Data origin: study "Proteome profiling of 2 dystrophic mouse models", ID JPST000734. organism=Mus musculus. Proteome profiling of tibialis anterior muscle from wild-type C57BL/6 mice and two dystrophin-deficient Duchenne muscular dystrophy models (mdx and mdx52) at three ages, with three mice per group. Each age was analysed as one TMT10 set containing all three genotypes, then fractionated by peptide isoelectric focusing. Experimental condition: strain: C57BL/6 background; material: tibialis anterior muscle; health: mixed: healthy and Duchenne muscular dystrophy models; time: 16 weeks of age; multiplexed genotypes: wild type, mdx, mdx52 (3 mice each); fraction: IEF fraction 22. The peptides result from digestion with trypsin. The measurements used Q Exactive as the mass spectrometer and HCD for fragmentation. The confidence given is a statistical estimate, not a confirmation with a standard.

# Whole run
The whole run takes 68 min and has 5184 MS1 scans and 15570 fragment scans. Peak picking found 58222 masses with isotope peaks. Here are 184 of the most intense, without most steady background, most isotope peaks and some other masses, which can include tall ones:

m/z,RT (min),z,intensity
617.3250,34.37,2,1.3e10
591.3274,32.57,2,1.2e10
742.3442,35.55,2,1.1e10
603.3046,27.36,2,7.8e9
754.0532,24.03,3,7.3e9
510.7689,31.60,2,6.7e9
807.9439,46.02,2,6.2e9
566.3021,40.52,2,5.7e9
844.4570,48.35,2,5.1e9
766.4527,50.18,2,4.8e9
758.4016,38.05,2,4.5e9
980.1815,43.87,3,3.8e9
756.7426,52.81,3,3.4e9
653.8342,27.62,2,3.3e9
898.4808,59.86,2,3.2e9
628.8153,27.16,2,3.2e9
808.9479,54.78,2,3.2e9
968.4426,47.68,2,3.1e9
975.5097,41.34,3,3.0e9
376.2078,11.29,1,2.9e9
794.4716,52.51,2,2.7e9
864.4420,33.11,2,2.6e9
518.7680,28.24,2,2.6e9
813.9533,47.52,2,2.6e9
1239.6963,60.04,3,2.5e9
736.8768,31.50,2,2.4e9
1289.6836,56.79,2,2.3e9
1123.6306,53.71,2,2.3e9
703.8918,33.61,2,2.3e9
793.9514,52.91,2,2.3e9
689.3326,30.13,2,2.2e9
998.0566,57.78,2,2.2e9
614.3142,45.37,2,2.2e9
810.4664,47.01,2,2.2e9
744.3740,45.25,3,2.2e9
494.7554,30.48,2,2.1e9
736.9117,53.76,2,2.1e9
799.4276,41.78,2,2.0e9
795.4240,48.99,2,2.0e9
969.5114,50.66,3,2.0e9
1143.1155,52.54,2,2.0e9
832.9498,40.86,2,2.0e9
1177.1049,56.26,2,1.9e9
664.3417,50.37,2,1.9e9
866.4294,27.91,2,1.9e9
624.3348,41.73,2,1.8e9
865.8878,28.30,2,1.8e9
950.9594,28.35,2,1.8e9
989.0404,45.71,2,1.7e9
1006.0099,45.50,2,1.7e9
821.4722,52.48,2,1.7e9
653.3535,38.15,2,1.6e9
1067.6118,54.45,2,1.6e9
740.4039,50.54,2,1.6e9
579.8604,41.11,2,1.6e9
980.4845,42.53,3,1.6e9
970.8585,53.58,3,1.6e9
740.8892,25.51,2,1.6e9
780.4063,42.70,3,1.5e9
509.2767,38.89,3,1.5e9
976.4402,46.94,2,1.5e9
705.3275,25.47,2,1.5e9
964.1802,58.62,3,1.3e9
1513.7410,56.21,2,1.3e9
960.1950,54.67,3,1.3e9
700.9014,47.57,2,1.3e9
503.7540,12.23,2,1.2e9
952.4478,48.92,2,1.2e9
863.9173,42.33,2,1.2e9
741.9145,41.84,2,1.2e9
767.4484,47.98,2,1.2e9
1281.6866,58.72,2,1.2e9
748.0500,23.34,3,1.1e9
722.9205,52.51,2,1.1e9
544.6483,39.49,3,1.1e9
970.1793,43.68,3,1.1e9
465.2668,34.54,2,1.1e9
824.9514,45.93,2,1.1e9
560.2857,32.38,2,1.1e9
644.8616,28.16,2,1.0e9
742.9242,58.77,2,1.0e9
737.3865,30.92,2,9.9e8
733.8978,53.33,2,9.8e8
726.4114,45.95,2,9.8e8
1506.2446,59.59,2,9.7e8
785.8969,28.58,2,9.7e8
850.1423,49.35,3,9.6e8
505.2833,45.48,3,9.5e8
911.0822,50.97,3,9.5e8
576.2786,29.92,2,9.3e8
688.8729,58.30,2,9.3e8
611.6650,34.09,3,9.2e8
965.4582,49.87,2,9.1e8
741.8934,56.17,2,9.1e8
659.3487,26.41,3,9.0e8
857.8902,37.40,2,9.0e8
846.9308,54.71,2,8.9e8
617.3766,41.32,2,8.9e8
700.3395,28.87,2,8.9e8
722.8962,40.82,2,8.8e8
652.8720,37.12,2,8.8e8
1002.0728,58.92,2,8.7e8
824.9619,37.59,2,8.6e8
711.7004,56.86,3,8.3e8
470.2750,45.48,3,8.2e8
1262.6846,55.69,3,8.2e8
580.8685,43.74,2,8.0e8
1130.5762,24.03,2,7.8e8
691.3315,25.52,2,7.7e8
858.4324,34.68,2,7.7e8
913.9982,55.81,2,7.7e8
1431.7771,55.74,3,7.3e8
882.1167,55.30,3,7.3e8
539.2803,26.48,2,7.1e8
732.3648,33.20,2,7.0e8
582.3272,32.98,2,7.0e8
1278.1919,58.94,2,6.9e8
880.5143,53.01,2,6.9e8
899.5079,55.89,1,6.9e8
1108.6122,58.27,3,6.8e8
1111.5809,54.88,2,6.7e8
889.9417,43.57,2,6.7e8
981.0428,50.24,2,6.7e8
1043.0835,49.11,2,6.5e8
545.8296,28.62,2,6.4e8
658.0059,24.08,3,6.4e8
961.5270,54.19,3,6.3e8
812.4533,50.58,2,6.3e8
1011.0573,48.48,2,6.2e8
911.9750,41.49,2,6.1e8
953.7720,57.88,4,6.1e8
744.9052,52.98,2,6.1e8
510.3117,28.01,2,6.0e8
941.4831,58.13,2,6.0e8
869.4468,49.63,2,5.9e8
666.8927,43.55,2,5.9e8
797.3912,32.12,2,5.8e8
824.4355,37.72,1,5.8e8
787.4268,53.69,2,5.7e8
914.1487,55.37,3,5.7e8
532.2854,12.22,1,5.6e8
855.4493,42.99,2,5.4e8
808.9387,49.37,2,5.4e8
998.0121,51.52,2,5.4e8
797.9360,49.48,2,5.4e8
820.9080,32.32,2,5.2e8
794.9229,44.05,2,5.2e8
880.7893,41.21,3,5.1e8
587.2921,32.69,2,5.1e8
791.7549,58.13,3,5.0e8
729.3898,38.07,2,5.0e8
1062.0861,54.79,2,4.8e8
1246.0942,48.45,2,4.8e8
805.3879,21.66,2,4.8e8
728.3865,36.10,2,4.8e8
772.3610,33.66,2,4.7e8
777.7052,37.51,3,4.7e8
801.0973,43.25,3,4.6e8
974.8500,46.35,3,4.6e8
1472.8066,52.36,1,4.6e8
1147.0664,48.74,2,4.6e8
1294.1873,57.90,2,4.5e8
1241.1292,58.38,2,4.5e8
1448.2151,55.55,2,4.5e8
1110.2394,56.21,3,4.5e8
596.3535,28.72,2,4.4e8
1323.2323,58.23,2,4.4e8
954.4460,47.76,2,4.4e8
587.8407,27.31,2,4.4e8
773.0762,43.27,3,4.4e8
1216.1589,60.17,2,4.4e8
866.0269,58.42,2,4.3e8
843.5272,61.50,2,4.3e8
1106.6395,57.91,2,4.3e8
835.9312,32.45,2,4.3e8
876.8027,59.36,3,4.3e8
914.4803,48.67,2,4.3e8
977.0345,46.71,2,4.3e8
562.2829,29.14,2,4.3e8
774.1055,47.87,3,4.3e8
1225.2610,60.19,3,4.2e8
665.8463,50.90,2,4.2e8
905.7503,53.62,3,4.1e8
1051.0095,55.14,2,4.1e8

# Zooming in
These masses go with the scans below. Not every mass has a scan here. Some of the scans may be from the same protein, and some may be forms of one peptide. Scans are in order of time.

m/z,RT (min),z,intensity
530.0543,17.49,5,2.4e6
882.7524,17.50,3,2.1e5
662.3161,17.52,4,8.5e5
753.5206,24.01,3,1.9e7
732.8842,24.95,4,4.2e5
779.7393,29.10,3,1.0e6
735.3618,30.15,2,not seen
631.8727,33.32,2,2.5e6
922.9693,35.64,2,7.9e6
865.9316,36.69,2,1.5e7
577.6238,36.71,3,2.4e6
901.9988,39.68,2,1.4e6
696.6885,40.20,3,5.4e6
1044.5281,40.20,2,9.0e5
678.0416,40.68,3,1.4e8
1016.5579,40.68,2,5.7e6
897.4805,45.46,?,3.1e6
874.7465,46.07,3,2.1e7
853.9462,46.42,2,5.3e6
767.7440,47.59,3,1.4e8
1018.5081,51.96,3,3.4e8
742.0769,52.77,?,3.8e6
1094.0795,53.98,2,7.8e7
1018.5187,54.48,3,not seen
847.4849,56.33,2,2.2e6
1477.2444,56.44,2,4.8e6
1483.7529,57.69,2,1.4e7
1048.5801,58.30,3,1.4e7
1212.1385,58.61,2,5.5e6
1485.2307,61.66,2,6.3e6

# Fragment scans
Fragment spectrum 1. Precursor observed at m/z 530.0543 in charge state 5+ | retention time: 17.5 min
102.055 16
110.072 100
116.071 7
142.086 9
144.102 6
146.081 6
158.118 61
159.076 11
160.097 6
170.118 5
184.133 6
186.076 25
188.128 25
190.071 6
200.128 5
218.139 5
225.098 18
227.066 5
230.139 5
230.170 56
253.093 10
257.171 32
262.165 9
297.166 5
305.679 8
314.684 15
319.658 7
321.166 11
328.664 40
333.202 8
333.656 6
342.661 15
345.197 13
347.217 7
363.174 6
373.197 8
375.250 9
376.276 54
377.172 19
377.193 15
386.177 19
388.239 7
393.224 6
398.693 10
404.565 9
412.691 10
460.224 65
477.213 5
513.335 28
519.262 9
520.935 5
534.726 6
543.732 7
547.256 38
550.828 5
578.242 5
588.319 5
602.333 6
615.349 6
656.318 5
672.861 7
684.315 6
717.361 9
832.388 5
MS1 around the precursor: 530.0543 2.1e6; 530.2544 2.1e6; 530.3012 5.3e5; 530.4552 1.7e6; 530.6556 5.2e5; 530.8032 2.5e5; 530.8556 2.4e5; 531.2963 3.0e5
Suggested sequence: [+229.1629]-DDSHSAEDSEDEK[+229.1629]DDHK[+229.1629] - 0.99
Protein: Nuclear ubiquitous casein and cyclin-dependent kinase substrate 1 (Nucks1, Q80XU3)
Annotation: imm H 110.072, b2 460.224, intact tag 230.170, y1 376.276, b3 547.256, y2++ 257.171, y2 513.335, b5-H2O++ 377.172, b5++ 386.177, internal SH 225.098, imm E 102.055, y3++ 314.684, b4++ 342.661, b1 345.197, internal SA 159.076, b6-H2O++ 412.691, internal DH 253.093, internal DEK[+229.1629]D 717.361, a3 519.262, y3-H2O++ 305.679, b8++ 543.732, y7++ 672.861, y6++ 615.349, internal DEK[+229.1629] 602.333, b8-H2O++ 534.726, b4 684.315, b4-H2O++ 333.656, b7-H2O++ 477.213, y5++ 550.828, b9-H2O++ 578.242, internal K[+229.1629]DD 588.319, a4 656.318, y9+++ 520.935

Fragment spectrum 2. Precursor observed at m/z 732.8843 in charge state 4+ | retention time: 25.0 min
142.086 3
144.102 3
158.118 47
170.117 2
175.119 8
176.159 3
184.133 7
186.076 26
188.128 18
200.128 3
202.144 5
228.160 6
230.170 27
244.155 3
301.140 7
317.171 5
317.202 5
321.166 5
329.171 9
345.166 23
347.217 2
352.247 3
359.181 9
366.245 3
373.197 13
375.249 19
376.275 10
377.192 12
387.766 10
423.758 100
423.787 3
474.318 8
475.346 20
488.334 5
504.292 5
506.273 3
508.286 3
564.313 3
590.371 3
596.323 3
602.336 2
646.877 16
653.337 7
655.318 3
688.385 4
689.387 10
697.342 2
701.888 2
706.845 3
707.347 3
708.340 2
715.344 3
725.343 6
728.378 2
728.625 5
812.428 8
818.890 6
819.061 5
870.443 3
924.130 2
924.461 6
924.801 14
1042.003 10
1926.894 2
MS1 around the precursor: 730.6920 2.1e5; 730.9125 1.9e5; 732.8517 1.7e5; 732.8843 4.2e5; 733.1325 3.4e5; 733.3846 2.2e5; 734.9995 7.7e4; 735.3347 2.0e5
Suggested sequence: [+229.1629]-SGK[+229.1629]N[+0.9840]SQEDSEDSEEK[+229.1629]DVK[+229.1629] - 0.98
Protein: Nuclear ubiquitous casein and cyclin-dependent kinase substrate 1 (Nucks1, Q80XU3)
Annotation: b4++ 423.758, intact tag 230.170, y2 475.346, y7++ 646.877, y1 376.275, y14++ 1042.003, y10++ 812.428, y4++ 474.318, b8++ 653.337, b11++ 818.890, parent-NH3++++ 728.625, b1 317.202, internal K[+229.1629]N[+0.9840]SQ 688.385, b3++ 366.245, y3 590.371, internal EK[+229.1629]D 602.336, parent-H2O++++ 728.378

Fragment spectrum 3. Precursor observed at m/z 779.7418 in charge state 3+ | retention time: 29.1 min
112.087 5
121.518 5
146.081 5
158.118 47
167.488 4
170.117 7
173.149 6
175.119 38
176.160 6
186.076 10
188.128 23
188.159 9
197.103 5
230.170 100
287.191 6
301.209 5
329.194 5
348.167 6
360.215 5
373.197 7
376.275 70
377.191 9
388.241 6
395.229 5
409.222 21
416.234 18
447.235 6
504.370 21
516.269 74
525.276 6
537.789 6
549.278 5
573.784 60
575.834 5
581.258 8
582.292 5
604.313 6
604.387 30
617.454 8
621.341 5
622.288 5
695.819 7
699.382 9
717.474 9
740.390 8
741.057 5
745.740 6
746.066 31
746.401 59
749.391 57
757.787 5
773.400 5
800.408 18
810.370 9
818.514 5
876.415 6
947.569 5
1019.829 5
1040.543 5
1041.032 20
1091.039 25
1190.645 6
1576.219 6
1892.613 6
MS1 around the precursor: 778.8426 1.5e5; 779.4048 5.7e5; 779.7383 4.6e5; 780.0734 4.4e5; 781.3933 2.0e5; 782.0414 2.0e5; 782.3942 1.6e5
Suggested sequence: [+229.1629]-GETSGRVDDNEETIK[+100.0160]K[+229.1629] via the M+1 peak - 0.90
Protein: Adenylate kinase isoenzyme 1 (Ak1, Q9R0Y5)
Annotation: intact tag 230.170, b8++ 516.269, y1 376.275, b9++ 573.784, y2 604.387, b6++ 409.222, b6-NH3 800.408, b2 416.234, b13++ 810.370, y3 717.474, y7 1190.645, b4 604.313, b1 287.191, a2 388.241, b10-NH3++ 622.288, parent-H2O+++ 773.400, imm R-NH3 112.087, y4 818.514, y5 947.569

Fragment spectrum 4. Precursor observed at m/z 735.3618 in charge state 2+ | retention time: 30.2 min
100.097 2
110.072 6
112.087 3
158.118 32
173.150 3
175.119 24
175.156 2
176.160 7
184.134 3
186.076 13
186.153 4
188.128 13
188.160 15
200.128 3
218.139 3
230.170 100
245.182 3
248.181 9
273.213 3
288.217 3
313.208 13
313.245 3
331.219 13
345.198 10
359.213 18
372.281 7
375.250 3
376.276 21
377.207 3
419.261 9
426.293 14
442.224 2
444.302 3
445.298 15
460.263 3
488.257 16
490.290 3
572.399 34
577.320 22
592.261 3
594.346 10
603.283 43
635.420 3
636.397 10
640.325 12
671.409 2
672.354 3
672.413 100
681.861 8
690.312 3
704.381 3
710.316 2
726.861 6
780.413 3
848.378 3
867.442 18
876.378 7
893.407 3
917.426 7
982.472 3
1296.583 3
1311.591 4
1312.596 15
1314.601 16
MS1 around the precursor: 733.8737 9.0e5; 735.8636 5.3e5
Suggested sequence: [+229.1629]-EEDSGEW[+31.9898]K[+229.1629] - 0.90
Protein: Myomesin 2 (Myom2, Q14BI5)
Annotation: intact tag 230.170, b3 603.283, y2-NH3 577.320, y1 376.276, y5 867.442, b1 359.213, b2 488.257, a1 331.219, y2 594.346, b6 876.378, a2 460.263, b4 690.312, y6 982.472, y4 780.413

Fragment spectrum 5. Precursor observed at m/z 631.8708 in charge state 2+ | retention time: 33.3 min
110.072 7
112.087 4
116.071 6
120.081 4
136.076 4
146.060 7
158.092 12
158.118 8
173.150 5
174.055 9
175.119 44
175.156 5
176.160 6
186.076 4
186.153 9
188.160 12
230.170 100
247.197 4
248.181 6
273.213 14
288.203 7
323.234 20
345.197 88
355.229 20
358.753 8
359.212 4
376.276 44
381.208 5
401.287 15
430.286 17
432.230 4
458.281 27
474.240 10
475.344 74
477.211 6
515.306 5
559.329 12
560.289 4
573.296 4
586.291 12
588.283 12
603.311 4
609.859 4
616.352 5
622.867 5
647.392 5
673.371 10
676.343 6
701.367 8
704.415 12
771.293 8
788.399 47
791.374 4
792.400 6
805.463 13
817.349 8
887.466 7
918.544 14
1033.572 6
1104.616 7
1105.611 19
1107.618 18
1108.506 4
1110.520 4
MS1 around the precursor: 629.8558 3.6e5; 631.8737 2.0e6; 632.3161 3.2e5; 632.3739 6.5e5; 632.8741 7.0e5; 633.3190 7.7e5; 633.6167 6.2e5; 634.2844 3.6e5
Suggested sequence: [+229.1629]-DITGGDVK[+229.1629] - 0.99
Protein: Xin actin-binding repeat-containing protein 2 (Xirp2, Q4U4S6)
Annotation: intact tag 230.170, b1 345.197, y2 475.344, b6 788.399, y1 376.276, b2 458.281, a2 430.286, y7 918.544, y6 805.463, b3 559.329, y5 704.415, b5 673.371, b7 887.466, y4 647.392, b4 616.352, parent-H2O++ 622.867

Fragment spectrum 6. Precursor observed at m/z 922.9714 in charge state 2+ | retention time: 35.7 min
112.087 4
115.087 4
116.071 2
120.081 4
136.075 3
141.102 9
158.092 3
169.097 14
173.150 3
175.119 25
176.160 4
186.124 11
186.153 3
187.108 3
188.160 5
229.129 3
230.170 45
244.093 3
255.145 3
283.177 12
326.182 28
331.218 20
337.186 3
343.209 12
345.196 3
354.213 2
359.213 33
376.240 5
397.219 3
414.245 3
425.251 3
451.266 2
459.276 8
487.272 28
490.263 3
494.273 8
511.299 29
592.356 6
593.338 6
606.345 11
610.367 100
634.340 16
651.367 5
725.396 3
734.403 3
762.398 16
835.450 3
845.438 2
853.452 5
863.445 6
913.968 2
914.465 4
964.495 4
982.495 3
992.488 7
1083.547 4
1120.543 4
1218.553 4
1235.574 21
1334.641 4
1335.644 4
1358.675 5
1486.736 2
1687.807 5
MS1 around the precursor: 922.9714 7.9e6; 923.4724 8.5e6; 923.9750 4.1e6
Suggested sequence: [+229.1629]-EQFQTEQDVPAPAR - 0.99
Protein: E3 ubiquitin-protein ligase RNF170 (Rnf170, Q8CBG9)
Annotation: y6 610.367, intact tag 230.170, b1 359.213, y5 511.299, b2 487.272, y3-NH3 326.182, y1 175.119, b8 1235.574, a1 331.218, b4 762.398, b3 634.340, internal PA 169.097, y3 343.209, a3 606.345, internal PA-CO 141.102, y5-NH3 494.273, a2 459.276, b6 992.488, b5 863.445, y6-NH3 593.338, y8 853.452, y12 1358.675, imm F 120.081, b9 isotope 1335.644, y10 1083.547, parent-NH3++ 914.465, b9 1334.641, b8-NH3 1218.553, b7 1120.543, imm R-NH3 112.087, a6 964.495, y9 982.495, y4 414.245, a4 734.403, y1-NH3 158.092, y2-NH3 229.129, y4-NH3 397.219, internal QD 244.093, internal PAPA 337.186, y8-H2O 835.450, y7 725.396, b5-H2O 845.438, parent-H2O++ 913.968, y13 1486.736

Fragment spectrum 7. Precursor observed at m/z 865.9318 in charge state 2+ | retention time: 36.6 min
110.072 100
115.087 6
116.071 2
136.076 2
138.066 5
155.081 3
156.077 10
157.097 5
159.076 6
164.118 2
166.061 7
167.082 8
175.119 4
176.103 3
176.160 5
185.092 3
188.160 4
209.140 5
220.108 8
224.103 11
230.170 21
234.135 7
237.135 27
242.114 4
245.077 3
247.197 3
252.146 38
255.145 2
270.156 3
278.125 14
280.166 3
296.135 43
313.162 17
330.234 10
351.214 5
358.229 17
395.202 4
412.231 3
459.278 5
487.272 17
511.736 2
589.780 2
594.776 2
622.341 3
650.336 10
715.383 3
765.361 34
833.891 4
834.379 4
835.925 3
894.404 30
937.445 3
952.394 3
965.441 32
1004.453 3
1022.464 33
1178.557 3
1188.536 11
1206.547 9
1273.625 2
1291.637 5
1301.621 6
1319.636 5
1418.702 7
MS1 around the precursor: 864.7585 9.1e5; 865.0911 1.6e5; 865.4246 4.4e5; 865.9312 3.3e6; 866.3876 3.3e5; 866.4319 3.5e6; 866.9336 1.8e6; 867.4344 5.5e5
Suggested sequence: [+229.1629]-QEYDEAGPSIVHR[+0.9840] - 0.90
Protein: Actin, alpha skeletal muscle (Acta1, P68134) (or a close relative)
Annotation: imm H 110.072, y2-NH3 296.135, b4 765.361, b7 1022.464, b6 965.441, b5 894.404, internal VH 237.135, intact tag 230.170, b1 358.229, b2 487.272, y2 313.162, b9-H2O 1188.536, internal GPS-H2O 224.103, b3 650.336, a1 330.234, b9 1206.547, internal PS-H2O 167.082, b11 1418.702, y1-NH3 159.076, b10-H2O 1301.621, b10 1319.636, internal PS-CO 157.097, internal VH-CO 209.140, a2 459.278, a10 1291.637, internal GPS 242.114, y3-NH3 395.202, y1 176.103, a6 937.445, internal GP 155.081, b7-H2O 1004.453, y3 412.231, internal PS 185.092, a3 622.341, internal DE 245.077, a9 1178.557, imm Y 136.076

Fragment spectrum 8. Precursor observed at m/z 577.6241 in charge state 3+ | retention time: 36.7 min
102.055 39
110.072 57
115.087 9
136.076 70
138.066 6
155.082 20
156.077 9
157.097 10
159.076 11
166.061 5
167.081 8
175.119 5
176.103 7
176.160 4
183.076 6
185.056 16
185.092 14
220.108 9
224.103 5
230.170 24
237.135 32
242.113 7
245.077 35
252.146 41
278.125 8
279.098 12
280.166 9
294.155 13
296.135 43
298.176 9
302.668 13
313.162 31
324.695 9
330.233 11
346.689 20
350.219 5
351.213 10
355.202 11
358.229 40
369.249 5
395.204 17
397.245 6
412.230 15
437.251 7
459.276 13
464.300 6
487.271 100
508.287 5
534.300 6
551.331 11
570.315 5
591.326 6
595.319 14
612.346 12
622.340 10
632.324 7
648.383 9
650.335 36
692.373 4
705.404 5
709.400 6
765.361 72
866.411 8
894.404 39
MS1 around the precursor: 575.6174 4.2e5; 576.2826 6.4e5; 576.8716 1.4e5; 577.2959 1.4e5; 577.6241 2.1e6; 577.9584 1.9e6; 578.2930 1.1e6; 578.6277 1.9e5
The same neutral mass as scan 7, in a different charge state and at about the same time. The peaks in common include scan 7's b1, b2, b3, b4, b5, y1, y2 and y3.
Suggested sequence: [+229.1629]-QEYDEAGPSIVHR[+0.9840] - 0.90
Protein: Actin, alpha skeletal muscle (Acta1, P68134) (or a close relative)
Annotation: b2 487.271, b4 765.361, imm Y 136.076, imm H 110.072, y2-NH3 296.135, b1 358.229, b5 894.404, imm E 102.055, b3 650.335, internal DE 245.077, internal VH 237.135, y2 313.162, intact tag 230.170, internal GP 155.082, y6-NH3++ 346.689, y3-NH3 395.204, y3 412.230, y5-NH3 595.319, internal PS 185.092, a2 459.276, internal YD 279.098, y5 612.346, a1 330.233, y6++ 355.202, y1-NH3 159.076, a3 622.340, internal PS-CO 157.097, internal PSI-H2O 280.166, internal PSI 298.176, a5 866.411, internal PS-H2O 167.081, internal SIVH 437.251, internal GPS 242.113, y1 176.103, b3-H2O 632.324, internal PSIVH 534.300, internal PSIV 397.245, y6 709.400, internal GPS-H2O 224.103, internal IVH 350.219, y4-NH3 508.287, y6-NH3 692.373

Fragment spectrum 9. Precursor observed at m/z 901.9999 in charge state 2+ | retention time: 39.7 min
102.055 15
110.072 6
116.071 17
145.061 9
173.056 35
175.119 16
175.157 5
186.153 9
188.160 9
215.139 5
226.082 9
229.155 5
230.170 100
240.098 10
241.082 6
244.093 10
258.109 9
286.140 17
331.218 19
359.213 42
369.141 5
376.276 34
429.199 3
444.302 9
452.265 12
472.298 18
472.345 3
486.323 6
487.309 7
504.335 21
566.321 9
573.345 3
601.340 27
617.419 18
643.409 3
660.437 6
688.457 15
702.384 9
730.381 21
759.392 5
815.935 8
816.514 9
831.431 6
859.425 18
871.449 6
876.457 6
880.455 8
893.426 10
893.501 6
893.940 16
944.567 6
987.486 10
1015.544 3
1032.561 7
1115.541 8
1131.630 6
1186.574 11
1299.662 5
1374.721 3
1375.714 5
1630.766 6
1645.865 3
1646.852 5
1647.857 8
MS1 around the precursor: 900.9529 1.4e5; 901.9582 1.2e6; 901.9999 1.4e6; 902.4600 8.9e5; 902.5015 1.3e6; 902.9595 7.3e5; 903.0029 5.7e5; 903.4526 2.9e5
Suggested sequence: [+229.1629]-Q[+0.9840]LEEEQQALQK[+229.1629] - 0.99
Protein: Tropomyosin beta chain (Tpm2, P58774)
Annotation: intact tag 230.170, b1 359.213, y1 376.276, b3 601.340, y2 504.335, b4 730.381, a1 331.218, b5 859.425, b2 472.298, y3 617.419, imm E 102.055, y4 688.457, b8 1186.574, b6 987.486, internal EQ-H2O 240.098, y5 816.514, a4 702.384, a2 444.302, internal EQ 258.109, b7 1115.541, y2-NH3 487.309, a5 831.431, y2-H2O 486.323, y6 944.567, b9 1299.662, a3 573.345

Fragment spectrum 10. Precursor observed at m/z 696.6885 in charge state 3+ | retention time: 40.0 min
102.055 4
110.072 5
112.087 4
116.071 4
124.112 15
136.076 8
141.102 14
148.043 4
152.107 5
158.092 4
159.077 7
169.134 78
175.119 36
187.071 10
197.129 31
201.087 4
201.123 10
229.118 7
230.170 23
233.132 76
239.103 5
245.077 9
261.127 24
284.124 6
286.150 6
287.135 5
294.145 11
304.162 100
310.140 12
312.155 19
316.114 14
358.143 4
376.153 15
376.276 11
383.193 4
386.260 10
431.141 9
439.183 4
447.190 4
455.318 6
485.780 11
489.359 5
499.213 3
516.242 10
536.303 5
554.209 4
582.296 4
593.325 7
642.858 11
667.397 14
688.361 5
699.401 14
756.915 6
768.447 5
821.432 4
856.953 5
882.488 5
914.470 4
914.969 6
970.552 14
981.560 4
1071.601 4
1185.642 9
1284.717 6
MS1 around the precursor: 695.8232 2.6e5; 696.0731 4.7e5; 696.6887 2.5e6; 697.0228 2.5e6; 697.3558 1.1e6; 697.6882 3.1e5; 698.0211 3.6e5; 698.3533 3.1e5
Suggested sequence: M[+15.9949]LDAEDIVNTPK[+229.1629]PDER - 0.99
Protein: Alpha-actinin-2 (Actn2, Q9JI91)
Annotation: y2 304.162, a2 233.132, y1 175.119, b2-CH4SO 197.129, b2 261.127, intact tag 230.170, b3-CH4SO 312.155, b3 376.153, y6 970.552, y10++ 699.401, internal PK[+229.1629]PD 667.397, internal DAE 316.114, y6++ 485.780, y9++ 642.858, y4 516.242, internal LD-CO 201.123, internal DA 187.071, internal ED 245.077, internal DAED 431.141, y8 1185.642, internal DA-CO 159.077, y8++ 593.325, internal LD 229.118, internal PK[+229.1629] 455.318, y14++ isotope 914.969, y11++ 756.915, y2-H2O 286.150, y9 1284.717, y2-NH3 287.135, y13++ 856.953, y7++ 536.303, b3-H2O 358.143, internal AE 201.087, y1-NH3 158.092, y14++ 914.470, b4 447.190, b4-CH4SO 383.193, imm E 102.055, imm R-NH3 112.087, y12++ 821.432, y7 1071.601, y4-NH3 499.213

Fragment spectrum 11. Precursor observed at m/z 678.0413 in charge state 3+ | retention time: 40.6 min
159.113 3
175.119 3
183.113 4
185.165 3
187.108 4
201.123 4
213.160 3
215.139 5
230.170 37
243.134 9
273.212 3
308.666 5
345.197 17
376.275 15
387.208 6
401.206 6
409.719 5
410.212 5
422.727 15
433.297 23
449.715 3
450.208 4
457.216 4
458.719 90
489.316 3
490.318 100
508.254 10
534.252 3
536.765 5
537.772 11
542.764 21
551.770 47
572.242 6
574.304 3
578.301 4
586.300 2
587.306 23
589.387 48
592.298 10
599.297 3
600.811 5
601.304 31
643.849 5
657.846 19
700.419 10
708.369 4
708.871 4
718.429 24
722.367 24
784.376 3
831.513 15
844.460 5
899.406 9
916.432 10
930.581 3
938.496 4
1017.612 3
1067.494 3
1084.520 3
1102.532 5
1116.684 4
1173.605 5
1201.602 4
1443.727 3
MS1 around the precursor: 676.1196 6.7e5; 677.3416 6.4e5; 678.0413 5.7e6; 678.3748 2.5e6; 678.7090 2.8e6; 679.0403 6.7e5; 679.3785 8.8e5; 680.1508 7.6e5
Suggested sequence: [+229.1629]-DDRGQDVSVLEVGGK[+229.1629] - 0.99
Protein: Myomesin 2 (Myom2, Q14BI5)
Annotation: y3 490.318, b6++ 458.719, y4 589.387, b8++ 551.770, intact tag 230.170, b9++ 601.304, y5 718.429, b11++ 722.367, y2 433.297, b8-H2O++ 542.764, b10++ 657.846, b1 345.197, y1 376.275, y6 831.513, b7++ 508.254, y5-H2O 700.419, b9-H2O++ 592.298, b6 916.432, internal LE 243.134, b6-NH3 899.406, b5++ 401.206, internal LE-CO 215.139, a9 1173.605, b3++ 308.666, y14++ 844.460, b8 1102.532, b6-NH3++ 450.208, internal DRGQ 457.216, internal VS 187.108, b9 1201.602, y9 1116.684, b8-H2O 1084.520, b6-H2O++ 449.715, y8 1017.612, internal VL-CO 185.165, b3-NH3 599.297, internal VS-CO 159.113, b11 1443.727, y7 930.581, internal VL 213.160, b5-NH3 784.376

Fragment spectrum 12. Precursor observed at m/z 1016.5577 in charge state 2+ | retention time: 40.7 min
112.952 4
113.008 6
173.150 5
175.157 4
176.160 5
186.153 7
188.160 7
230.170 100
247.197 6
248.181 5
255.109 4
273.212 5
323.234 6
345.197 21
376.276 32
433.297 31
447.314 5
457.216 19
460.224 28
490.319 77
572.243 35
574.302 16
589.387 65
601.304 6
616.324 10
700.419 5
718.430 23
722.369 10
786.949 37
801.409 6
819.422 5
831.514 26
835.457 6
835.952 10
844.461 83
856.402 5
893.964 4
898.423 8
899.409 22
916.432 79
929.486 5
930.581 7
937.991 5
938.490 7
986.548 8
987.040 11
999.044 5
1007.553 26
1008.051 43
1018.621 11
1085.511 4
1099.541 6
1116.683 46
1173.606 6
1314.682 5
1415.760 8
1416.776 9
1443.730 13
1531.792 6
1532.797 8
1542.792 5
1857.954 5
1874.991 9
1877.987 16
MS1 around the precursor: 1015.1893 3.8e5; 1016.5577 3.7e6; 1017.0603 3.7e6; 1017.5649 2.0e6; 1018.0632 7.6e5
Same neutral mass as scan 11, in a different charge state and at about the same time. Recurring here: scan 11's y2, y3, y4, y5, y6, y7, y9 and y14++.
Suggested sequence: [+229.1629]-DDRGQDVSVLEVGGK[+229.1629] - 0.99
Protein: Myomesin 2 (Myom2, Q14BI5)
Annotation: intact tag 230.170, y14++ 844.461, b6 916.432, y3 490.319, y4 589.387, y9 1116.683, parent-NH3++ 1008.051, y13++ 786.949, y1 376.276, y2 433.297, b2 460.224, y6 831.514, parent-H2O++ 1007.553, y5 718.430, b6-NH3 899.409, b1 345.197, internal DRGQ 457.216, b11 1443.730, y14-NH3++ 835.952, b11++ 722.369, b3 616.324, b6-H2O 898.423, y7 930.581, y14-H2O++ 835.457, b9++ 601.304, b5 801.409, y5-H2O 700.419, b10 1314.682, b12 1542.792, b8-NH3 1085.511

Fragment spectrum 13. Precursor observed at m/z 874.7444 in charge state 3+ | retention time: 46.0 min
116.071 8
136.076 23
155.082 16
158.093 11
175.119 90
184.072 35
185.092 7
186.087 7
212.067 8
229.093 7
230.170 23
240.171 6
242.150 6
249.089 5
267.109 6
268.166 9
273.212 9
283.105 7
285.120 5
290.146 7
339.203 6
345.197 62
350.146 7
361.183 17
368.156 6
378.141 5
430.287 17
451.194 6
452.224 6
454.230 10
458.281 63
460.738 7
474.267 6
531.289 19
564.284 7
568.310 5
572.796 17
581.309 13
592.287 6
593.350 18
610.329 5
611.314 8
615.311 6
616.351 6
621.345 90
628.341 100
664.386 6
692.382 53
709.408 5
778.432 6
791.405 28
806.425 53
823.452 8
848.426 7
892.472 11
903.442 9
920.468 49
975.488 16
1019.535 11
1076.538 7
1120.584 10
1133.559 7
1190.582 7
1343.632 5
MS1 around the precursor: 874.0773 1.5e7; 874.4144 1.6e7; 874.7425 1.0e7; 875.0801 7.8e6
Suggested sequence: [+229.1629]-DLYANNVMSGGTTM[+15.9949]YPGIADRM - 0.35; [+229.1629]-DLYANNVMSGGTTMYP[+15.9949]GIADRM - 0.20; [+229.1629]-DLYANNVM[+15.9949]SGGTTMYPGIADRM - 0.20
The site of the modification is ambiguous.
Protein: Actin, alpha skeletal muscle (Acta1, P68134), if the peptide is right
Annotation (first sequence): b3 621.345, b2 458.281, b1 345.197, b5 806.425, b4 692.382, b6 920.468, imm Y 136.076, intact tag 230.170, a3 593.350, a2 430.287, internal PG 155.082, b7 1019.535, internal AN-CO 158.093, a6 892.472, internal PGIAD 454.230, b6-NH3 903.442, internal PGI 268.166, b8-NH3 1133.559, internal NN 229.093, internal AN 186.087, internal GIA 242.150, a5 778.432, a4 664.386, internal PGIA 339.203, internal TM[+15.9949] 249.089, internal PGIADR 610.329

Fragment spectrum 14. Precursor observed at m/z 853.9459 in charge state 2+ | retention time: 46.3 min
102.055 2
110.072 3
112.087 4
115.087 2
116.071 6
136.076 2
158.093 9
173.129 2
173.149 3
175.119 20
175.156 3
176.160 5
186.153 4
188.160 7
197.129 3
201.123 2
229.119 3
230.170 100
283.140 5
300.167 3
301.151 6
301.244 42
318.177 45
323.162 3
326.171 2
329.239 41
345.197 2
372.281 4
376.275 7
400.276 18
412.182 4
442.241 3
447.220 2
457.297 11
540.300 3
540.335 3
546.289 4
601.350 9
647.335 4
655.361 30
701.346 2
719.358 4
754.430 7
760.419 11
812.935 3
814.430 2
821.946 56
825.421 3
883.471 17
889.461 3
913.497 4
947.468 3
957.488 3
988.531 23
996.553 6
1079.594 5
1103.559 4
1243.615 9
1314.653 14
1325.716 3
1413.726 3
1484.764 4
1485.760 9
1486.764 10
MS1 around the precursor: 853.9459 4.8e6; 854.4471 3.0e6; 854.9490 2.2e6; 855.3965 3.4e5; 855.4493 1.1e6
Suggested sequence: [+229.1629]-VAGM[+15.9949]DVELTVEE[+14.0157]R - 0.90
Protein: 14-3-3 protein epsilon (Ywhae, P62259)
Annotation: intact tag 230.170, parent-CH4SO++ 821.946, y2 318.177, a1 301.244, b1 329.239, b5-CH4SO 655.361, y8 988.531, y1 175.119, b2 400.276, b7-CH4SO 883.471, y12-CH4SO 1314.653, y6 760.419, b3 457.297, y1-NH3 158.093, y11-CH4SO 1243.615, b6-CH4SO 754.430, y2-NH3 301.151, b8-CH4SO 996.553, a2 372.281, b5 719.358, y4 546.289, y5 647.335, y9 1103.559, imm R-NH3 112.087, internal VE 229.119, b7 947.468, b11-CH4SO 1325.716, b4-CH4SO 540.335, y2-H2O 300.167, y7 889.461, imm E 102.055, internal TV 201.123, y3 447.220, internal TV-CO 173.129, b5-H2O 701.346

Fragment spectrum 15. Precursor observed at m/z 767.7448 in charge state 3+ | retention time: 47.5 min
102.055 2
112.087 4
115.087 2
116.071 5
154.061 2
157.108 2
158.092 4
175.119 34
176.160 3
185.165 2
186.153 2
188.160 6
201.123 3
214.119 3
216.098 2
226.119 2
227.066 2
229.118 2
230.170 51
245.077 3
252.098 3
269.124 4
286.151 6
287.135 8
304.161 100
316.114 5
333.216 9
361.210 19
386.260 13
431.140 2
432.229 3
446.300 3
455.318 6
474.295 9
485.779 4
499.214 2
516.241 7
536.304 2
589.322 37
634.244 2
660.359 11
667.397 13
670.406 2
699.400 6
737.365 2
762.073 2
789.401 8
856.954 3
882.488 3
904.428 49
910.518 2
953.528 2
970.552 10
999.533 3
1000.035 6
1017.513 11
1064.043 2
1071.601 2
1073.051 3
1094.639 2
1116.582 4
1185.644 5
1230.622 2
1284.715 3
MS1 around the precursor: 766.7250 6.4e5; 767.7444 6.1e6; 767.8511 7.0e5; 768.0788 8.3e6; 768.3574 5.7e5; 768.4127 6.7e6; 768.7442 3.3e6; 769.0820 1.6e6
Relative to scan 10, the neutral mass is about 213.17 Da heavier. Recurring here: that scan's y6, y6++, y7, y7++, y8, y9, y10++ and y13++. Shifted by that mass: scan 10's b2 to 474.295, b3 to 589.322, b4 to 660.359.
Suggested sequence: [+229.1629]-MLDAEDIVNTPK[+229.1629]PDER - 0.99
Protein: Alpha-actinin-2 (Actn2, Q9JI91)
Annotation: y2 304.161, intact tag 230.170, b6 904.428, b3 589.322, y1 175.119, b1 361.210, internal PK[+229.1629]PD 667.397, b7 1017.513, b4 660.359, y6 970.552, a1 333.216, b2 474.295, b5 789.401, y2-NH3 287.135, y4 516.241, y2-H2O 286.151, internal PK[+229.1629] 455.318, y10++ 699.400, b14++ isotope 1000.035, y8 1185.644, internal DAE 316.114, y1-NH3 158.092, y6++ 485.779, imm R-NH3 112.087, b8 1116.582, b14++ 999.533, y13++ 856.954, internal LD-CO 201.123, a2 446.300, y9 1284.715, internal VN 214.119, internal ED 245.077, y7++ 536.304, internal LD 229.118, imm E 102.055, y6-NH3 953.528, internal NTPK[+229.1629] 670.406, internal DAED 431.140, y4-NH3 499.214, internal ED-H2O 227.066, parent-NH3+++ 762.073, internal NT 216.098, y1-H2O 157.108, b9 1230.622, y7 1071.601

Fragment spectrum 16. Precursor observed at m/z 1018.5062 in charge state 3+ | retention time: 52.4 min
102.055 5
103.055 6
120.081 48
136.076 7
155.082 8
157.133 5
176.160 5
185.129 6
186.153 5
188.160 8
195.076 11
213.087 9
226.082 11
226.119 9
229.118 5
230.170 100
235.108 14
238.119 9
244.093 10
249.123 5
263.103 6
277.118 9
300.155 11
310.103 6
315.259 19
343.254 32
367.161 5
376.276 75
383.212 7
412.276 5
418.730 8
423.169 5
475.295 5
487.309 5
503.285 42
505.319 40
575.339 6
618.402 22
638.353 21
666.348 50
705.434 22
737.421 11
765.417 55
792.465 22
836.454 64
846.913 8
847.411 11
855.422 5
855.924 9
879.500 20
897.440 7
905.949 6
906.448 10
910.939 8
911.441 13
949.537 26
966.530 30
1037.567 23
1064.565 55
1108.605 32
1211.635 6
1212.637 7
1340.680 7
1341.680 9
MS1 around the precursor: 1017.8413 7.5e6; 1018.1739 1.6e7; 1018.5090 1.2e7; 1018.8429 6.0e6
Suggested sequence: [+229.1629]-LC[+57.0215]YVALGFEQEM[+15.9949]ATAASSSSLEK[+229.1629]S - 0.90
Protein: a variant or close relative of Actin, alpha skeletal muscle (Acta1, P68134)
Annotation: intact tag 230.170, b5 836.454, b4 765.417, b3 666.348, imm F 120.081, b2 503.285, b1 343.254, y7 966.530, b6 949.537, y4 705.434, y5 792.465, a3 638.353, y6 879.500, a1 315.259, a4 737.421, internal FE 277.118, imm Y 136.076, internal AL 185.129, a2 475.295, imm E 102.055, internal AL-CO 157.133, internal FE-CO 249.123, internal EK[+229.1629] 487.309, internal C[+57.0215]YV 423.169

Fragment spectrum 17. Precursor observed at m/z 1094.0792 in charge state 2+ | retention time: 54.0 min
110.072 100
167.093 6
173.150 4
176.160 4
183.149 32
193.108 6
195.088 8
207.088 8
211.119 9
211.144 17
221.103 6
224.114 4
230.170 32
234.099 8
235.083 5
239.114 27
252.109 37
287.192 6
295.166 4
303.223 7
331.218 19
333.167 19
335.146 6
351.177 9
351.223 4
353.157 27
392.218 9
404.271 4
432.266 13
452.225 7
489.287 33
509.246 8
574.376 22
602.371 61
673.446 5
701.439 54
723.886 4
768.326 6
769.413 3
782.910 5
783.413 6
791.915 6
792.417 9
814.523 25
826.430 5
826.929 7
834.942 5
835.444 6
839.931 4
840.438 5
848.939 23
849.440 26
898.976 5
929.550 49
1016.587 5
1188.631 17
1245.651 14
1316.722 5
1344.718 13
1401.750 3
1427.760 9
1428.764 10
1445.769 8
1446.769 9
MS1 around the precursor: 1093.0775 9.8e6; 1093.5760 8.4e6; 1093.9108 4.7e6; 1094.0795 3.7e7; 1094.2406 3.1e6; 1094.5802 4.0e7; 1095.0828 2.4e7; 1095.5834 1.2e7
Suggested sequence: [+229.1629]-TTGIVLDSGDGVTHNVPIY - 0.99
Protein: Actin, alpha skeletal muscle (Acta1, P68134) (or a close relative)
Annotation: imm H 110.072, b4 602.371, b5 701.439, b7 929.550, internal HN 252.109, b3 489.287, intact tag 230.170, internal PI-CO 183.149, internal THN 353.157, internal TH 239.114, b15++ isotope 849.440, b6 814.523, b15++ 848.939, a4 574.376, b1 331.218, internal PI 211.144, b10 1188.631, b11 1245.651, b2 432.266, b12 1344.718, b13-H2O isotope 1428.764, internal TH-CO 211.119, internal HNV 351.177, b13-H2O 1427.760, b13 isotope 1446.769, y3 392.218, b14++ isotope 792.417, b13 1445.769, internal VTHN 452.225, a1 303.223, b14-H2O++ isotope 783.413, internal TH-H2O 221.103, b14++ 791.915, internal THN-H2O 335.146, b8 1016.587, b15-H2O++ isotope 840.438, a5 673.446, a12 1316.722, b14-H2O++ 782.910, b15-H2O++ 839.931, y2 295.166, a2 404.271, internal HN-CO 224.114

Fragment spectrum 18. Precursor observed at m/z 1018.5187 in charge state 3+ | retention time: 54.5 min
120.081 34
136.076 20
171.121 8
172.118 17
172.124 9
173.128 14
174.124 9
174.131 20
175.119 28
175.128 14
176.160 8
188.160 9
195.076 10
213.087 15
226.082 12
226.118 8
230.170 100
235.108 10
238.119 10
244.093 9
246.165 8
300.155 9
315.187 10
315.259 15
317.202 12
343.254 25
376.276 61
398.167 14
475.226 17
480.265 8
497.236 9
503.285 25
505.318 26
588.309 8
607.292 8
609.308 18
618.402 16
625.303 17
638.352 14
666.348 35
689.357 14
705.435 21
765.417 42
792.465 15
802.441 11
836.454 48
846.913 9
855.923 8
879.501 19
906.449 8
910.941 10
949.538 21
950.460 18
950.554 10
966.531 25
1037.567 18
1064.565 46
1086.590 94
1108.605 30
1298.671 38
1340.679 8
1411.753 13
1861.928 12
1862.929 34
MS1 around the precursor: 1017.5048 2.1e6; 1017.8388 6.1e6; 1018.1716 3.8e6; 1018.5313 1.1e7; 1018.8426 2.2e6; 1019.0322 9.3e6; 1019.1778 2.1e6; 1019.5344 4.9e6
Same precursor as scan 16, but 2 min later. The peaks in common include scan 16's b3, b4, b5, b6, y4, y5, y6 and y7.
Suggested sequence: [+229.1629]-LC[+57.0215]YVALGFEQEM[+15.9949]ATAASSSSLEK[+229.1629]S - 0.90
Protein: a variant or close relative of Actin, alpha skeletal muscle (Acta1, P68134)
Annotation: intact tag 230.170, b5 836.454, b4 765.417, b3 666.348, imm F 120.081, y7 966.531, b1 343.254, b2 503.285, b6 949.538, y4 705.435, imm Y 136.076, y6 879.501, y5 792.465, a1 315.259, a3 638.352

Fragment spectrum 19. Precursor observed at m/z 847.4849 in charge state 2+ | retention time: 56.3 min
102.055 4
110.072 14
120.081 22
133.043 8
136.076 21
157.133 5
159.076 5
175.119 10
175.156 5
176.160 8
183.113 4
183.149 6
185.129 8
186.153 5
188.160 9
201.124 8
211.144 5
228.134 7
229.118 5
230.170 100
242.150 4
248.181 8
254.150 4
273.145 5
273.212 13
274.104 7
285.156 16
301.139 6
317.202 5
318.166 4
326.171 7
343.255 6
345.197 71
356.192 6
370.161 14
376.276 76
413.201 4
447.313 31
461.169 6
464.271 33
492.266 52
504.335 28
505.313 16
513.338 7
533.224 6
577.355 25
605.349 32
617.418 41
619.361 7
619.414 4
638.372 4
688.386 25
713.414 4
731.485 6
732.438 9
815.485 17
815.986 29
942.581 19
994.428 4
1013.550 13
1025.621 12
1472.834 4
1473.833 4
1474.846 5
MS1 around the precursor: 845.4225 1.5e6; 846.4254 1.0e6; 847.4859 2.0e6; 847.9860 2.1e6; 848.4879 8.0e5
Suggested sequence: [+229.1629]-DFIM[+15.9949]PLDLGAK[+229.1629] - 0.99
Protein: D-2-hydroxyglutarate dehydrogenase, mitochondrial (D2hgdh, Q8CIM3)
Annotation: intact tag 230.170, y1 376.276, b1 345.197, b2 492.266, y4 617.418, a2 464.271, b3 605.349, y2 447.313, parent-CH4SO++ isotope 815.986, y3 504.335, a3 577.355, b4-CH4SO 688.386, imm F 120.081, y7 942.581, parent-CH4SO++ 815.485, b7-CH4SO 1013.550, y8-CH4SO 1025.621, y5 732.438, internal LD-CO 201.124, internal PLD 326.171, internal PL-CO 183.149, internal LD 229.118, a1 317.202, internal PL 211.144, internal LGA 242.150

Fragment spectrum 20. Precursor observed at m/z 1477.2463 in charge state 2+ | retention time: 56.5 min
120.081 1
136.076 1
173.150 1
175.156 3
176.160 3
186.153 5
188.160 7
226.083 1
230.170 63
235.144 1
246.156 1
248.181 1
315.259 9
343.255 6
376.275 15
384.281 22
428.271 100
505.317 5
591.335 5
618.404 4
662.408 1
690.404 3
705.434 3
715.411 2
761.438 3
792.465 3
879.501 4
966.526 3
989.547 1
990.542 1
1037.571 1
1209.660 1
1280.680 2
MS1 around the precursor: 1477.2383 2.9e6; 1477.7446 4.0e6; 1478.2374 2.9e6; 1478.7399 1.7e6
Suggested sequence: [+229.1629]-LC[+57.0215]YVALGFEQ[+0.9840]EMATAASSSSLEK[+229.1629] via the M+2 peak - 0.80; [+229.1629]-LC[+57.0215]YVALGFEQEMATAASSSSLEK[+229.1629] via the M+3 peak - 0.05
Deamidation and a 13C precursor both add about 1 Da.
Protein: a variant or close relative of Actin, alpha skeletal muscle (Acta1, P68134)
Annotation (first sequence): intact tag 230.170, y1 376.275, a1 315.259, b1 343.255, y2 505.317, y6 879.501, y3 618.404, y4 705.434, y7 966.526, y5 792.465, y11 1280.680, imm F 120.081, y10 1209.660, imm Y 136.076, y8 1037.571

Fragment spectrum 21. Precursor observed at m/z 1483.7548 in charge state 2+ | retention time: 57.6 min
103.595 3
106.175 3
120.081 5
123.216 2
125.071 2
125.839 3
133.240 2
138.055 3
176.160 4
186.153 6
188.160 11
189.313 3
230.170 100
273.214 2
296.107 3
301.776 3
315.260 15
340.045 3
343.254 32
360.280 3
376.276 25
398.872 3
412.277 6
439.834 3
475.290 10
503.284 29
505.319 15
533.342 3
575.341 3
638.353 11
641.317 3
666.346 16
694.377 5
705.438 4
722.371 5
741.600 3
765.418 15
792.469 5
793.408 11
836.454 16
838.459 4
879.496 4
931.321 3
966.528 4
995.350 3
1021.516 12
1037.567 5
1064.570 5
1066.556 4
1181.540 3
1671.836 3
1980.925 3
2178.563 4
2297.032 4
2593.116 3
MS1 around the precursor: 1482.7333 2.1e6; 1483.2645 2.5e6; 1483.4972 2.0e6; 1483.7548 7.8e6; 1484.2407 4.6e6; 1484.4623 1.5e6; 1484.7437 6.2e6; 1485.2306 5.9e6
Compared with scan 16, this peptide measures about 87.00 Da lighter. Shared peaks include scan 16's b1, b2, b3, b4 and b5.
Suggested sequence: [+229.1629]-LC[+57.0215]YVALGFEQEM[+15.9949]ATAASSSSLEK[+229.1629] - 0.99
Protein: a variant or close relative of Actin, alpha skeletal muscle (Acta1, P68134)
Annotation: intact tag 230.170, b1 343.254, b2 503.284, y1 376.276, b5 836.454, b3 666.346, b4 765.418, y2 505.319, a1 315.260, a3 638.353, a2 475.290, imm F 120.081, y5 792.469, y8 1037.567, y6 879.496, y7 966.528, y4 705.438

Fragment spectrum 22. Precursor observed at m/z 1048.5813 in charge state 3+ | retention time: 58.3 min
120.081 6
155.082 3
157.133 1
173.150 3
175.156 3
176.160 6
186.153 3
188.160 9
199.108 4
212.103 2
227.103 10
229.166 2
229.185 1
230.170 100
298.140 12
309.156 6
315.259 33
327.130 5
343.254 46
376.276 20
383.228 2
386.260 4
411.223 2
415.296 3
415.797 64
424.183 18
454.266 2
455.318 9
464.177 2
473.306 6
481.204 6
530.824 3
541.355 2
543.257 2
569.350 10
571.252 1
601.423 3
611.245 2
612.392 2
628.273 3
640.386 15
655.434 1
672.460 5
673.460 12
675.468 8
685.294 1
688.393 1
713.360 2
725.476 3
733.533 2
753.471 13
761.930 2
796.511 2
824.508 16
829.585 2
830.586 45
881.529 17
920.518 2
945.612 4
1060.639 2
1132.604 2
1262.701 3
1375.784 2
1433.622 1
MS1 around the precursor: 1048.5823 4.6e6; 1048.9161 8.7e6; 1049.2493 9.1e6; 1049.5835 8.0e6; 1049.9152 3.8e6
Suggested sequence: [+229.1629]-IPEALAGPPNDFGLFLSDDDPK[+229.1629]K[+229.1629] - 0.99
Protein: Talin-1 (Tln1, P26039)
Annotation: intact tag 230.170, y3++ 415.797, b1 343.254, y3 830.586, a1 315.259, y1 376.276, internal PPND 424.183, b7 881.529, b6 824.508, b4 640.386, b5 753.471, internal PEA 298.140, b3 569.350, internal PE 227.103, internal PK[+229.1629] 455.318, imm F 120.081, y4++ 473.306, internal PPN 309.156, internal PND 327.130, y4 945.612, internal PE-CO 199.108, internal PPNDFG 628.273, internal GP 155.082, y7 1262.701, a5 725.476, y5++ 530.824, internal PEAL 411.223, a4 612.392, y5 1060.639, internal PN 212.103, a3 541.355, y9++ 761.930, y8 1375.784, y12++ 920.518, a6 796.511, y2 733.533, y8++ 688.393, internal PPNDF 571.252

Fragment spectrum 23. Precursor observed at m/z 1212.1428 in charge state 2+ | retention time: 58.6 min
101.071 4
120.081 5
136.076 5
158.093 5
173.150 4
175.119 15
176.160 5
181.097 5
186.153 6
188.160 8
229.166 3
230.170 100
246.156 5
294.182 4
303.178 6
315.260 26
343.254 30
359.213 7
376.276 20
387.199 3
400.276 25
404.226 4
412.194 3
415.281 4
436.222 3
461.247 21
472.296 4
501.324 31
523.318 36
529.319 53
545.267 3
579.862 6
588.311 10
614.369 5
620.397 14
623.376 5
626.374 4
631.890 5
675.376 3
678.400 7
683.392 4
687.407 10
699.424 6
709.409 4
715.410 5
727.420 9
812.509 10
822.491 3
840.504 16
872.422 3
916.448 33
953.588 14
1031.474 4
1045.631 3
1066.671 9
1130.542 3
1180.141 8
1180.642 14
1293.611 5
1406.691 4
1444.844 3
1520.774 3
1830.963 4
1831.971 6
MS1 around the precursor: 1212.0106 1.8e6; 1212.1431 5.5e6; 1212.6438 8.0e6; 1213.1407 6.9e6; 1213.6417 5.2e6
Suggested sequence: [+229.1629]-IGQ[+0.9840]PTLLLYVDAGAETM[+15.9949]TQR - 0.99
Protein: Adenylate kinase isoenzyme 1 (Ak1, Q9R0Y5)
Annotation: intact tag 230.170, b3 529.319, y9-CH4SO 916.448, a3 501.324, b1 343.254, a1 315.260, b2 400.276, b6 840.504, y1 175.119, b7 953.588, parent-CH4SO++ isotope 1180.642, a6 812.509, y5-CH4SO 588.311, b8 1066.671, b5 727.420, parent-CH4SO++ 1180.141, a5 699.424, y17-CH4SO isotope 1831.971, y2 303.178, imm Y 136.076, y1-NH3 158.093, y12-CH4SO 1293.611, y10-CH4SO 1031.474, b5-H2O 709.409, imm Q 101.071, y13-CH4SO 1406.691, y17-CH4SO 1830.963, b4 626.374, y3 404.226, b6-H2O 822.491, y11-CH4SO 1130.542, y3-NH3 387.199

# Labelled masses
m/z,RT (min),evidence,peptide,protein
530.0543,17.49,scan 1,[+229.1629]-DDSHSAEDSEDEK[+229.1629]DDHK[+229.1629],Nucks1
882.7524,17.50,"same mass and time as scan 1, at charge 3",[+229.1629]-DDSHSAEDSEDEK[+229.1629]DDHK[+229.1629],Nucks1
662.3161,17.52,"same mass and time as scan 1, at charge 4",[+229.1629]-DDSHSAEDSEDEK[+229.1629]DDHK[+229.1629],Nucks1
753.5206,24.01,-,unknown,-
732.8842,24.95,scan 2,[+229.1629]-SGK[+229.1629]N[+0.9840]SQEDSEDSEEK[+229.1629]DVK[+229.1629],Nucks1
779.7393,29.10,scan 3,[+229.1629]-GETSGRVDDNEETIK[+100.0160]K[+229.1629] via the M+1 peak,Ak1
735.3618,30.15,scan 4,[+229.1629]-EEDSGEW[+31.9898]K[+229.1629],Myom2
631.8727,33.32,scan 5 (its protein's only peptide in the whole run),[+229.1629]-DITGGDVK[+229.1629],Xirp2 (rests on one peptide)
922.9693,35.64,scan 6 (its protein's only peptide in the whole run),[+229.1629]-EQFQTEQDVPAPAR,Rnf170 (rests on one peptide)
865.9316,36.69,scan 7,[+229.1629]-QEYDEAGPSIVHR[+0.9840],Acta1 (or a close relative)
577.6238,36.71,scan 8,[+229.1629]-QEYDEAGPSIVHR[+0.9840],Acta1 (or a close relative)
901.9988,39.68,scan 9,[+229.1629]-Q[+0.9840]LEEEQQALQK[+229.1629],Tpm2
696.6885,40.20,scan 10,M[+15.9949]LDAEDIVNTPK[+229.1629]PDER,Actn2
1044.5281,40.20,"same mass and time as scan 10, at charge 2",M[+15.9949]LDAEDIVNTPK[+229.1629]PDER,Actn2
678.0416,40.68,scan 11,[+229.1629]-DDRGQDVSVLEVGGK[+229.1629],Myom2
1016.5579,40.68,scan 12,[+229.1629]-DDRGQDVSVLEVGGK[+229.1629],Myom2
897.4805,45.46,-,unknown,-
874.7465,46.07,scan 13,[+229.1629]-DLYANNVMSGGTTM[+15.9949]YPGIADRM (only a guess),"Acta1, if the peptide is right"
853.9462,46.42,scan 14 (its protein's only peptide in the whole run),[+229.1629]-VAGM[+15.9949]DVELTVEE[+14.0157]R,Ywhae (rests on one peptide)
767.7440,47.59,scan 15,[+229.1629]-MLDAEDIVNTPK[+229.1629]PDER,Actn2
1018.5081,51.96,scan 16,[+229.1629]-LC[+57.0215]YVALGFEQEM[+15.9949]ATAASSSSLEK[+229.1629]S,a variant or close relative of Acta1
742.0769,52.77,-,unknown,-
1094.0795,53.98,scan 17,[+229.1629]-TTGIVLDSGDGVTHNVPIY,Acta1 (or a close relative)
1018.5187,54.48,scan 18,[+229.1629]-LC[+57.0215]YVALGFEQEM[+15.9949]ATAASSSSLEK[+229.1629]S,a variant or close relative of Acta1
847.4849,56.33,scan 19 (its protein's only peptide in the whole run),[+229.1629]-DFIM[+15.9949]PLDLGAK[+229.1629],D2hgdh (rests on one peptide)
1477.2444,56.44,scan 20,[+229.1629]-LC[+57.0215]YVALGFEQ[+0.9840]EMATAASSSSLEK[+229.1629] via the M+2 peak (uncertain),a variant or close relative of Acta1
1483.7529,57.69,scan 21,[+229.1629]-LC[+57.0215]YVALGFEQEM[+15.9949]ATAASSSSLEK[+229.1629],a variant or close relative of Acta1
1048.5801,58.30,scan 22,[+229.1629]-IPEALAGPPNDFGLFLSDDDPK[+229.1629]K[+229.1629],Tln1
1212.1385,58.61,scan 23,[+229.1629]-IGQ[+0.9840]PTLLLYVDAGAETM[+15.9949]TQR,Ak1
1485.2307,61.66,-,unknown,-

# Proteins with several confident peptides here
- Scans 1 and 2: 2 peptides of Nuclear ubiquitous casein and cyclin-dependent kinase substrate 1 (Nucks1, Q80XU3). These scans cover residues 50-67 and 71-87 of its 234 residues.
- Scans 3 and 23: 2 peptides of Adenylate kinase isoenzyme 1 (Ak1, Q9R0Y5). These scans cover residues 109-128 and 133-148 of its 194 residues.
- Scans 4, 11 and 12: 2 peptides of Myomesin 2 (Myom2, Q14BI5). These scans cover residues 853-860 and 1204-1218 of its 1463 residues.
- Scans 7, 8, 16, 17, 18, 20 and 21: 4 peptides of Actin, alpha skeletal muscle (Acta1, P68134) or of its close relatives. Scan 13 may belong here too.